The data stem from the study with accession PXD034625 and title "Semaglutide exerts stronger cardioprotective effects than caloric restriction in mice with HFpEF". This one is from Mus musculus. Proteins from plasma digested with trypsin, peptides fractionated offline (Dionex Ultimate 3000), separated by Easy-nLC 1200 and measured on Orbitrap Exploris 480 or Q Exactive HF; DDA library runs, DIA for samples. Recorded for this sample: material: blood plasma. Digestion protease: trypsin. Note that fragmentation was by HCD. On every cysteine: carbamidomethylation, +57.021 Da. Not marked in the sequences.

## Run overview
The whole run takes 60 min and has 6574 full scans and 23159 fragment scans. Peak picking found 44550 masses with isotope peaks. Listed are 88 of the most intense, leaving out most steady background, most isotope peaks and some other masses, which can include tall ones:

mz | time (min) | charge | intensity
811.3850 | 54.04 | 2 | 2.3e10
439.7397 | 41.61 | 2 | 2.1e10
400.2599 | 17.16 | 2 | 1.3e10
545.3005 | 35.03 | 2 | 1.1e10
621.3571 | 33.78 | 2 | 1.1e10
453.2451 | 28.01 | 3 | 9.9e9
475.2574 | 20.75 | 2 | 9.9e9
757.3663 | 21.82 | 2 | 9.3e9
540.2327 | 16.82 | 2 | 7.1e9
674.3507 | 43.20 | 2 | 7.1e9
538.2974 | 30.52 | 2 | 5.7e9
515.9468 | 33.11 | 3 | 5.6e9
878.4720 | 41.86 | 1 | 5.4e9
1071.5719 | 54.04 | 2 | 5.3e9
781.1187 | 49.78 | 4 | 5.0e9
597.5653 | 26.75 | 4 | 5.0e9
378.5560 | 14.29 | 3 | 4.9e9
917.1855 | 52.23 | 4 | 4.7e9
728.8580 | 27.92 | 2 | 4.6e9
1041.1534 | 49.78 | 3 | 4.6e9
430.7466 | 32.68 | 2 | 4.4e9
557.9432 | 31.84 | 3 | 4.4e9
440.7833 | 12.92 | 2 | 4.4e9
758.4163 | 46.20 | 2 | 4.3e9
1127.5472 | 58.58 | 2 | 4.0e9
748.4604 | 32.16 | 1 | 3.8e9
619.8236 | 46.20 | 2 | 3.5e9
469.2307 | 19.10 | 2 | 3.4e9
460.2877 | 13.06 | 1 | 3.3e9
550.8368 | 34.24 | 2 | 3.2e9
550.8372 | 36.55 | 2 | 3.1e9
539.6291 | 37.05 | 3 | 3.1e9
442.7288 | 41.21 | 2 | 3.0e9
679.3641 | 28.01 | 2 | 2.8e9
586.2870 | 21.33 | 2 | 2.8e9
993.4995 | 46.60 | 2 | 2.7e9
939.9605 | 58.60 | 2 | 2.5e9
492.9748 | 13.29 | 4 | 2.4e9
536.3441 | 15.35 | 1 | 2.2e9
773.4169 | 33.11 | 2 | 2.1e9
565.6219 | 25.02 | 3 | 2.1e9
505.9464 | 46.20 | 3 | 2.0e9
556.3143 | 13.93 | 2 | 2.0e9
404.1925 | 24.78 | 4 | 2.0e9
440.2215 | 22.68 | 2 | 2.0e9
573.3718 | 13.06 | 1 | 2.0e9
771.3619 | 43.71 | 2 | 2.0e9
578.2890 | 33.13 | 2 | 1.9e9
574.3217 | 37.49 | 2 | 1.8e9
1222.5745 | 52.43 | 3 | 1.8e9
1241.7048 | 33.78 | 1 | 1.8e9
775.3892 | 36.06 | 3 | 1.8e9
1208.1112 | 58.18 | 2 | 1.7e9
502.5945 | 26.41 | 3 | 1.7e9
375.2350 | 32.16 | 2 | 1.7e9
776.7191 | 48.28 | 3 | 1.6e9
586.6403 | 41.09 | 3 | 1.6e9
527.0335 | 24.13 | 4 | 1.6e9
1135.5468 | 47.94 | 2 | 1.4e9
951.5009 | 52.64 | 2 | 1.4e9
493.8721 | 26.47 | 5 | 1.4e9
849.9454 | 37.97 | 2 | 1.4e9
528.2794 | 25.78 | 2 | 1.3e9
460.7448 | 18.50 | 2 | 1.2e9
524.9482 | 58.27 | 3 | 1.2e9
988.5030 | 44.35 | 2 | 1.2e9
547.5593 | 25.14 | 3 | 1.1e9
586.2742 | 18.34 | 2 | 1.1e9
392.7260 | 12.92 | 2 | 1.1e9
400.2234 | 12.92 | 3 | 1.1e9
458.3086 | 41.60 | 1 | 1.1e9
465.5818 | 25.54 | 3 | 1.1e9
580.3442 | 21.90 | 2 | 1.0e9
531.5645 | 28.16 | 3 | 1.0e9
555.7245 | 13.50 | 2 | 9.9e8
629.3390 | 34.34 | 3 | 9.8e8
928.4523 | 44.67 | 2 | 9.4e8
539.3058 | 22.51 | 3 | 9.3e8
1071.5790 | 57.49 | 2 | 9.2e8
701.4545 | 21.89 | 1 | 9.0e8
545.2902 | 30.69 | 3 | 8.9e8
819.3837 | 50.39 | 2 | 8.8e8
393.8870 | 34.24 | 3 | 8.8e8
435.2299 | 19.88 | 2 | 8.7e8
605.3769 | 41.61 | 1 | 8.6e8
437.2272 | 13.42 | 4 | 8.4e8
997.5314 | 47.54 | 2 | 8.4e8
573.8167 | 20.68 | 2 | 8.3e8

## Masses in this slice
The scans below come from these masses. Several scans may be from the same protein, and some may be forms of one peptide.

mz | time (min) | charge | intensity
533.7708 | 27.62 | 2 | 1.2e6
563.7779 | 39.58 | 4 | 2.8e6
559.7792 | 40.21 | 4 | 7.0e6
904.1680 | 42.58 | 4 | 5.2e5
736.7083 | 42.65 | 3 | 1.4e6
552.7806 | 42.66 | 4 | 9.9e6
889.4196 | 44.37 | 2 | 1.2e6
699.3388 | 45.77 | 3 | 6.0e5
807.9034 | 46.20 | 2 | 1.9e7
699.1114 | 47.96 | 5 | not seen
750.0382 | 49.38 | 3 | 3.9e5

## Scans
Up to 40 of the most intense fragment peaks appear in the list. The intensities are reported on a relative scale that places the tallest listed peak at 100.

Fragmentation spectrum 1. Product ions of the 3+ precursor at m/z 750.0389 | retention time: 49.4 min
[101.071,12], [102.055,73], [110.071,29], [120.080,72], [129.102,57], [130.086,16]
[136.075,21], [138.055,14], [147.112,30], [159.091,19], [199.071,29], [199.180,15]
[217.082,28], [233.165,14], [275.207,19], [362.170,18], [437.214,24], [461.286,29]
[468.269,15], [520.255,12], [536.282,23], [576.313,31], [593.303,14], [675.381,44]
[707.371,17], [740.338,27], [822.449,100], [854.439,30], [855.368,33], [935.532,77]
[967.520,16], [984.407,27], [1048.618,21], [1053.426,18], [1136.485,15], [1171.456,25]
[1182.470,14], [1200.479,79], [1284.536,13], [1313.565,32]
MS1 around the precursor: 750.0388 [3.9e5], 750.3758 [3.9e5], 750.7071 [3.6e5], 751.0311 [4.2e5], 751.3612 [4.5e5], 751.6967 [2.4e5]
Matched peaks:
147.11,y(1) +K
275.21,y(2) +K
461.29,y(3) +W
576.31,y(4) +D
675.38,y(5) +V
822.45,y(6) +F
935.53,y(7) +I
468.27,y(7)^2+
1048.62,y(8) +I
437.21,b(4)
536.28,b(5) +V
593.30,b(6) +G
740.34,b(7) +M(+15.99)
855.37,b(8) +D
984.41,b(9) +E
1200.48,b(11) +SE
1313.57,b(12) +I
129.10,y(1)-H2O
130.09,y(1)-NH3
1053.43,b(10)-H2O
1136.49,b(11)-CH4SO
1182.47,b(11)-H2O
199.07,ES-H2O internal
217.08,ES internal
362.17,FVD internal
102.06,imm E
110.07,imm H
120.08,imm F
159.09,imm W
Rank 1: (+27.99)-AVTHVGM(+15.99)DESEIIFVDWKK
Reliability: 0.60
Runners-up: AVT(+27.99)HVGM(+15.99)DESEIIFVDWKK 0.20
Same sequence; the site is what is uncertain.
Source protein: Alpha-1-acid glycoprotein 3 (Orm3, Q63805) (or a close relative), if the peptide is right

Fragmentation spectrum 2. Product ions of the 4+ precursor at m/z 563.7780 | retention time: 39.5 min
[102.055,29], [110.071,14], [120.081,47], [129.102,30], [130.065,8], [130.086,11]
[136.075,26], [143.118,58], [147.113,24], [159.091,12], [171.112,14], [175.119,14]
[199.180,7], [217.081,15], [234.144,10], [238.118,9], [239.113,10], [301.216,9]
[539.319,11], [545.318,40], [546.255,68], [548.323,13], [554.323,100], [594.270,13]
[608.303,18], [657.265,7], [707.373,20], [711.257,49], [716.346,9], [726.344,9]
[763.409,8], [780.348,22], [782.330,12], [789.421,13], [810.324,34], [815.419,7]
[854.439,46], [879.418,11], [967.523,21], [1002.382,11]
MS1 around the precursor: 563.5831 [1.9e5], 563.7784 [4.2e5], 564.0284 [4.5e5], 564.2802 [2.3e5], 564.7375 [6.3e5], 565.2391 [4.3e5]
Matched peaks:
147.11,y(1) +K
608.30,y(4) +DW(+31.99)K
707.37,y(5) +V
854.44,y(6) +F
967.52,y(7) +I
171.11,b(2) +AV
129.10,y(1)-H2O
130.09,y(1)-NH3
143.12,a(2)
102.06,imm E
110.07,imm H
120.08,imm F
159.09,imm W
Rank 1: AVTHVGM(+15.99)DESEIIFVDW(+31.99)KK
Reliability: 0.35
Source protein: Alpha-1-acid glycoprotein 3 (Orm3, Q63805) (or a close relative), if the peptide is right

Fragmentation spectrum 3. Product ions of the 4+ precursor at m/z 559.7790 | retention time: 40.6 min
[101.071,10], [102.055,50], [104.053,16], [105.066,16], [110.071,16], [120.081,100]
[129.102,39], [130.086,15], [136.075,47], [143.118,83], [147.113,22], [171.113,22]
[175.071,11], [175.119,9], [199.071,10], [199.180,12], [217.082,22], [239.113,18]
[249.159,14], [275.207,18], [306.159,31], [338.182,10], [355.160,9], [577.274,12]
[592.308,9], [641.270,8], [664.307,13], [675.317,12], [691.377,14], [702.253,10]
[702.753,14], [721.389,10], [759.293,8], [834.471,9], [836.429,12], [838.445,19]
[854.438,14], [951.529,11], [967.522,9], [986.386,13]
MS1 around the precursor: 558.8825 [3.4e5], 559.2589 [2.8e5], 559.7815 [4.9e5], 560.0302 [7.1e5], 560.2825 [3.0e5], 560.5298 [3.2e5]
Matched peaks:
147.11,y(1) +K
275.21,y(2) +K
854.44,y(6)
967.52,y(7) +I
171.11,b(2) +AV
129.10,y(1)-H2O
130.09,y(1)-NH3
836.43,y(6)-H2O
143.12,a(2)
199.07,ES-H2O internal
217.08,ES internal
239.11,TH internal
338.18,VTH internal
102.06,imm E
104.05,imm M
110.07,imm H
120.08,imm F
Rank 1: AVTHVGMDESEIIFVDW(+31.99)KK
Reliability: 0.35
Source protein: Alpha-1-acid glycoprotein 3 (Orm3, Q63805) (or a close relative), if the peptide is right

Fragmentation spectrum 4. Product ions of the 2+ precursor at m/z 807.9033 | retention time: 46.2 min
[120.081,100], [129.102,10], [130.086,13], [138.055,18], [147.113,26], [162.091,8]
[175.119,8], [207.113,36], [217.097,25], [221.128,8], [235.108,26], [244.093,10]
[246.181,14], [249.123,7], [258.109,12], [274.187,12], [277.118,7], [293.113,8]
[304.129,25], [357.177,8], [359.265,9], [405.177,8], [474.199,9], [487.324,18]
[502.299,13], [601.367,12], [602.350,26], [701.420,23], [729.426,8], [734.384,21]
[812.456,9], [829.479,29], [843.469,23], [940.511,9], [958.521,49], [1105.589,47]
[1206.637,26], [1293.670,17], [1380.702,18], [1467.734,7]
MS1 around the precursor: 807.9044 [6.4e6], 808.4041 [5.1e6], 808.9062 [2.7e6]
Matched peaks:
147.11,y(1) +K
246.18,y(2) +V
359.27,y(3) +L
487.32,y(4) +Q
602.35,y(5) +N(+0.98)
701.42,y(6) +V
829.48,y(7) +Q
958.52,y(8) +E
1105.59,y(9) +F
1206.64,y(10) +T
1293.67,y(11) +S
1380.70,y(12) +S
1467.73,y(13) +S
235.11,b(2) +FS
129.10,y(1)-H2O
130.09,y(1)-NH3
812.46,y(7)-NH3
940.51,y(8)-H2O
217.10,b(2)-H2O
304.13,b(3)-H2O
207.11,a(2)
221.13,TF-CO internal
244.09,N(+0.98)Q internal
249.12,TF internal
258.11,EQ internal
277.12,FE internal
357.18,EQV internal
405.18,FEQ internal
120.08,imm F
Rank 1: FSSSTFEQVN(+0.98)QLVK
Reliability: 0.98
Source protein: Vitamin D-binding protein (Gc, P21614)

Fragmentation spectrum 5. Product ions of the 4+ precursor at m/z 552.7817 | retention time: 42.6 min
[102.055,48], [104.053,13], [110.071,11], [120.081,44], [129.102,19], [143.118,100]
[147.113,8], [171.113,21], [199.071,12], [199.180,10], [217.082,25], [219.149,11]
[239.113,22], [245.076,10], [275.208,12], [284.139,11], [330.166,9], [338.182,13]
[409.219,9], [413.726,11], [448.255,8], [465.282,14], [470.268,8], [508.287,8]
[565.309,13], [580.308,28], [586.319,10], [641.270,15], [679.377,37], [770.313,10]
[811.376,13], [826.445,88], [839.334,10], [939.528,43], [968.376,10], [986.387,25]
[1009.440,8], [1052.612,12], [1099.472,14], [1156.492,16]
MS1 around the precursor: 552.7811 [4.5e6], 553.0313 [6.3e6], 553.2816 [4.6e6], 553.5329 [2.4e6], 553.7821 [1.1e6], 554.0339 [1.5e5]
Matched peaks:
147.11,y(1) +K
275.21,y(2) +K
465.28,y(3) +W(+3.99)
580.31,y(4) +D
679.38,y(5) +V
826.45,y(6) +F
413.73,y(6)^2+
939.53,y(7) +I
470.27,y(7)^2+
1052.61,y(8) +I
171.11,b(2) +AV
409.22,b(4) +TH
508.29,b(5) +V
565.31,b(6) +G
811.38,b(8) +MD
1156.49,b(11) +ESE
129.10,y(1)-H2O
448.26,y(3)-NH3
1009.44,b(10)-H2O
143.12,a(2)
199.07,ES-H2O internal
217.08,ES internal
239.11,TH internal
245.08,DE internal
330.17,SEI internal
338.18,VTH internal
102.06,imm E
104.05,imm M
110.07,imm H
120.08,imm F
Rank 1: AVTHVGMDESEIIFVDW(+3.99)KK
Reliability: 0.90
Source protein: Alpha-1-acid glycoprotein 3 (Orm3, Q63805) (or a close relative)

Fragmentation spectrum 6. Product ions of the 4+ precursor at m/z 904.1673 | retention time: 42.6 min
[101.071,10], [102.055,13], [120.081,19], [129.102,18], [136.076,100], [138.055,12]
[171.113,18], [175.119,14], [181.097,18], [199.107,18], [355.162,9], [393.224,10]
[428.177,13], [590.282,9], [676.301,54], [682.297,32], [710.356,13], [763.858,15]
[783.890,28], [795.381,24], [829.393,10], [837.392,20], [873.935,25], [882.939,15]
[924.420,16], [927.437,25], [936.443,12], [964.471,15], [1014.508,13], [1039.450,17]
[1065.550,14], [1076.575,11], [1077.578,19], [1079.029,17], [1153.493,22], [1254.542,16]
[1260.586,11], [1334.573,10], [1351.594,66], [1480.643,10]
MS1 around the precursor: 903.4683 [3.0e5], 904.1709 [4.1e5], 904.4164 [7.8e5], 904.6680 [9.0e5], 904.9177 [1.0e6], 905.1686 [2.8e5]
Matched peaks:
175.12,y(1) +R
393.22,y(3) +AF
682.30,y(5) +CE
795.38,y(6) +I
924.42,y(7) +E
1039.45,y(8) +D
1153.49,y(9) +N
1254.54,y(10) +T
1351.59,y(11) +P
676.30,y(11)^2+
1480.64,y(12) +E
763.86,b(13)^2+
837.39,b(14)^2+ +F
936.44,b(16)^2+ +PT
1334.57,y(11)-NH3
927.44,b(16)-H2O^2+
171.11,PT-CO internal
181.10,PT-H2O internal
199.11,PT internal
428.18,PTND internal
590.28,PTYVE internal
101.07,imm Q
102.06,imm E
120.08,imm F
136.08,imm Y
Rank 1: KLCM(+15.99)AALSHQP(+15.99)QEFPTYVEPTNDEICEAFR
Reliability: 0.15
Runners-up: KLCM(+15.99)AALSH(+15.99)QPQEFPTYVEPTNDEICEAFR 0.15
Same sequence; the site is what is uncertain.
Source protein: Vitamin D-binding protein (Gc, P21614), if the peptide is right

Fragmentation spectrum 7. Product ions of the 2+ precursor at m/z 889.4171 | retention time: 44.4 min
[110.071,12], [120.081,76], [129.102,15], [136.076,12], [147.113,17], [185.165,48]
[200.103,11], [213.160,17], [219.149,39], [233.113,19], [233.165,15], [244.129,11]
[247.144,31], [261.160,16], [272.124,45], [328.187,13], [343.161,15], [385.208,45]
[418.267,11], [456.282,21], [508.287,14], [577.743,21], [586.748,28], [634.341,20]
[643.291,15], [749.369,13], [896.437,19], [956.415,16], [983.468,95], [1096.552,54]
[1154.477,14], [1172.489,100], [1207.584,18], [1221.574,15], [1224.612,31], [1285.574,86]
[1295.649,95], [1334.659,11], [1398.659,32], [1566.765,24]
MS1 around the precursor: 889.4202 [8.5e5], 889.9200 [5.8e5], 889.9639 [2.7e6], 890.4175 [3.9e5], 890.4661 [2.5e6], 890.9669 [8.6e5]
Matched peaks:
233.11,y(2) +VD
508.29,b(5)
956.42,b(9)
1172.49,b(11) +SE
586.75,b(11)^2+
1285.57,b(12) +I
643.29,b(12)^2+
1398.66,b(13) +I
1154.48,b(11)-H2O
577.74,b(11)-H2O^2+
1221.57,b(12)-CH4SO
1334.66,b(13)-CH4SO
110.07,imm H
120.08,imm F
Rank 1: AVTHVGM(+15.99)DESEIIFVD
Reliability: 0.90
Source protein: Alpha-1-acid glycoprotein 3 (Orm3, Q63805) (or a close relative)

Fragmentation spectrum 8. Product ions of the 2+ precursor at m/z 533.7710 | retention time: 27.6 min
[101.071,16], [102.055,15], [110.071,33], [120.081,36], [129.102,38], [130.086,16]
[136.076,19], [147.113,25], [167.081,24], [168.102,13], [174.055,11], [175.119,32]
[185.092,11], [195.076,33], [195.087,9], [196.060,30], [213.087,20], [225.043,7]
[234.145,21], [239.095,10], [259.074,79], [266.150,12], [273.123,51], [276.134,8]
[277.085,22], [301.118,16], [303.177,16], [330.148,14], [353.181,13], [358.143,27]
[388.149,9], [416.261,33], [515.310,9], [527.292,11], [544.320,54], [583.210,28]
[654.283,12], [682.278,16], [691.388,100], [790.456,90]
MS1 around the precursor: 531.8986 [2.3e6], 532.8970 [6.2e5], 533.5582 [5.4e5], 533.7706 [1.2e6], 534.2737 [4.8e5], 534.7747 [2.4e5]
Matched peaks:
175.12,y(1) +R
303.18,y(2) +Q
416.26,y(3) +L
544.32,y(4) +Q
691.39,y(5) +F
790.46,y(6) +V
277.09,b(2) +EM(+15.99)
527.29,y(4)-NH3
213.09,b(2)-CH4SO
259.07,b(2)-H2O
358.14,b(3)-H2O
102.06,a(1)
276.13,FQ internal
101.07,imm Q
120.08,imm F
Rank 1: EM(+15.99)VFQLQR
Reliability: 0.99
Source protein: Stanniocalcin-2 (Stc2, O88452)

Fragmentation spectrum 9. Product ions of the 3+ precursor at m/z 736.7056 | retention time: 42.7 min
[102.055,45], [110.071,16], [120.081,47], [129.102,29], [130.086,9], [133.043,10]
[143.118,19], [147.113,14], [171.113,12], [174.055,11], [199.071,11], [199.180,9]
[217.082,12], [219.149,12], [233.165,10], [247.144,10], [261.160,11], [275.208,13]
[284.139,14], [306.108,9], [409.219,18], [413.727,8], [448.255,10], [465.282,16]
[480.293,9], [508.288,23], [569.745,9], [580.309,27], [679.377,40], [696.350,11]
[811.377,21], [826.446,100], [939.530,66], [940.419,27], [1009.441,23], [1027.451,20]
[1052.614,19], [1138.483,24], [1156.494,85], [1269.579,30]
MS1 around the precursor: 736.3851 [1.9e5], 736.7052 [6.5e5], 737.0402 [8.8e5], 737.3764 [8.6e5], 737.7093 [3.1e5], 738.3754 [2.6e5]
Same neutral mass as scan 5, in a different charge state and at about the same time. Shared peaks include scan 5's y(2), y(3), y(4), y(5), y(6), y(6)^2+, y(7) and y(8).
Matched peaks:
147.11,y(1) +K
275.21,y(2) +K
465.28,y(3) +W(+3.99)
580.31,y(4) +D
679.38,y(5) +V
826.45,y(6) +F
413.73,y(6)^2+
939.53,y(7) +I
1052.61,y(8) +I
171.11,b(2) +AV
409.22,b(4) +TH
508.29,b(5) +V
696.35,b(7) +GM
811.38,b(8) +D
940.42,b(9) +E
1027.45,b(10) +S
1156.49,b(11) +E
1269.58,b(12) +I
129.10,y(1)-H2O
130.09,y(1)-NH3
448.26,y(3)-NH3
1009.44,b(10)-H2O
1138.48,b(11)-H2O
569.75,b(11)-H2O^2+
143.12,a(2)
480.29,a(5)
199.07,ES-H2O internal
217.08,ES internal
219.15,FV-CO internal
233.17,IF-CO internal
247.14,FV internal
261.16,IF internal
306.11,DW(+3.99) internal
102.06,imm E
110.07,imm H
120.08,imm F
Rank 1: AVTHVGMDESEIIFVDW(+3.99)KK
Reliability: 0.55
Source protein: Alpha-1-acid glycoprotein 3 (Orm3, Q63805) (or a close relative), if the peptide is right

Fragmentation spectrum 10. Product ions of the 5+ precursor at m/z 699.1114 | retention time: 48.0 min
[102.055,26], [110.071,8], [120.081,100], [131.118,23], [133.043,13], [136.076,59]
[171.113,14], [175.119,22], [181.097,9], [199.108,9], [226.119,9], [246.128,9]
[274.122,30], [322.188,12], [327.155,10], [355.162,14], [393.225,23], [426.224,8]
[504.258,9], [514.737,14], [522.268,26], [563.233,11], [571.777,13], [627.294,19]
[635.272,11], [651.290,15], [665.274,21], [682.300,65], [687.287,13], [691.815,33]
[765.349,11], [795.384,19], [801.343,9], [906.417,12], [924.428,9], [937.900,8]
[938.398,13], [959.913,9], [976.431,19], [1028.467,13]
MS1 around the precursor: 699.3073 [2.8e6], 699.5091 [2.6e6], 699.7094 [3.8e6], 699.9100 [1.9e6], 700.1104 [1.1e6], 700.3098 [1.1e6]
Matched peaks:
175.12,y(1) +R
322.19,y(2) +F
393.23,y(3) +A
522.27,y(4) +E
682.30,y(5) +C
795.38,y(6) +I
924.43,y(7) +E
687.29,y(11)^2+
801.34,y(13)^2+ +VE
274.12,b(2) +LC
563.23,b(5) +M(+15.99)AA
1028.47,b(9)
514.74,b(9)^2+
627.29,b(11)^2+ +PQ
691.82,b(12)^2+ +E
765.35,b(13)^2+ +F
504.26,y(4)-H2O
665.27,y(5)-NH3
906.42,y(7)-H2O
246.13,a(2)
171.11,PT-CO internal
181.10,PT-H2O internal
199.11,PT internal
226.12,QP internal
355.16,PQE internal
102.06,imm E
110.07,imm H
120.08,imm F
133.04,imm C(cam)
136.08,imm Y
Rank 1: LCM(+15.99)AALSHQPQEFPTYVEPTNDEICEAFR with a sodium ion in place of a proton (+21.982 Da); the site is not settled
Reliability: 0.90
Source protein: Vitamin D-binding protein (Gc, P21614)

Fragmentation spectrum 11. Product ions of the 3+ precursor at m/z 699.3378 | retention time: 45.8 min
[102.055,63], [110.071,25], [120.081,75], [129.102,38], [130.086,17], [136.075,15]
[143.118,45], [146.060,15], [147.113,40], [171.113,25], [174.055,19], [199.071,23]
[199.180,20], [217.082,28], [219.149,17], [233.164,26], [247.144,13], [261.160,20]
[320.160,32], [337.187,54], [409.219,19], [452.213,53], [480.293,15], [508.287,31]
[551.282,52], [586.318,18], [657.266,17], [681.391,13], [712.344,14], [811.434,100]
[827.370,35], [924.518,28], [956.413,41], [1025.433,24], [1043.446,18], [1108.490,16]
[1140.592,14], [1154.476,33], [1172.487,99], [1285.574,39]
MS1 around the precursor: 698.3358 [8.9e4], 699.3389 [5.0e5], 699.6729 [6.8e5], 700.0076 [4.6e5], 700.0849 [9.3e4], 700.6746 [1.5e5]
Against scan 5, the neutral mass is about 112.11 Da lighter. Recurring here: that scan's b(2), b(4), b(5) and y(1).
Matched peaks:
147.11,y(1) +K
337.19,y(2) +W(+3.99)
452.21,y(3) +D
551.28,y(4) +V
811.43,y(6) +IF
924.52,y(7) +I
1140.59,y(9) +SE
171.11,b(2) +AV
409.22,b(4) +TH
508.29,b(5) +V
712.34,b(7) +GM(+15.99)
827.37,b(8) +D
956.41,b(9) +E
1043.45,b(10) +S
1172.49,b(11) +E
1285.57,b(12) +I
129.10,y(1)-H2O
130.09,y(1)-NH3
320.16,y(2)-NH3
1025.43,b(10)-H2O
1108.49,b(11)-CH4SO
1154.48,b(11)-H2O
143.12,a(2)
480.29,a(5)
199.07,ES-H2O internal
217.08,ES internal
219.15,FV-CO internal
233.16,IF-CO internal
247.14,FV internal
261.16,IF internal
102.06,imm E
110.07,imm H
120.08,imm F
Rank 1: AVTHVGM(+15.99)DESEIIFVDW(+3.99)K
Reliability: 0.90
Source protein: Alpha-1-acid glycoprotein 3 (Orm3, Q63805) (or a close relative)

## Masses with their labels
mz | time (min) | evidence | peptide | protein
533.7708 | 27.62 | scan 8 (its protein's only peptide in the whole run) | EM(+15.99)VFQLQR | Stc2 (rests on one peptide)
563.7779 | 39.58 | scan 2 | AVTHVGM(+15.99)DESEIIFVDW(+31.99)KK (only a guess) | Orm3 (or a close relative), if the peptide is right
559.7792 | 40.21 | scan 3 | AVTHVGMDESEIIFVDW(+31.99)KK (only a guess) | Orm3 (or a close relative), if the peptide is right
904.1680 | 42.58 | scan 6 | KLCM(+15.99)AALSHQP(+15.99)QEFPTYVEPTNDEICEAFR (only a guess) | Gc, if the peptide is right
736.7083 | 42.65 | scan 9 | AVTHVGMDESEIIFVDW(+3.99)KK (uncertain) | Orm3 (or a close relative), if the peptide is right
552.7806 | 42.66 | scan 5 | AVTHVGMDESEIIFVDW(+3.99)KK | Orm3 (or a close relative)
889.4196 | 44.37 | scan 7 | AVTHVGM(+15.99)DESEIIFVD | Orm3 (or a close relative)
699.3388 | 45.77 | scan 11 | AVTHVGM(+15.99)DESEIIFVDW(+3.99)K | Orm3 (or a close relative)
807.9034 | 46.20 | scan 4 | FSSSTFEQVN(+0.98)QLVK | Gc
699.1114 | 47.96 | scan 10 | LCM(+15.99)AALSHQPQEFPTYVEPTNDEICEAFR and a sodium ion in place of a proton (+21.982 Da), position not fixed by the fragments | Gc
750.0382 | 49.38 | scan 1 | (+27.99)-AVTHVGM(+15.99)DESEIIFVDWKK (uncertain) | Orm3 (or a close relative), if the peptide is right

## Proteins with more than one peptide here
- Scans 4 and 10: 2 peptides of Vitamin D-binding protein (Gc, P21614). These scans cover residues 52-65 and 121-149 of its 476 residues. Scan 6 may belong here too.
- Scans 5, 7 and 11: 3 peptides of Alpha-1-acid glycoprotein 3 (Orm3, Q63805). These scans cover residues 162-180 of its 206 residues. Each could also come from a close relative. Scans 1, 2, 3 and 9 may belong here too.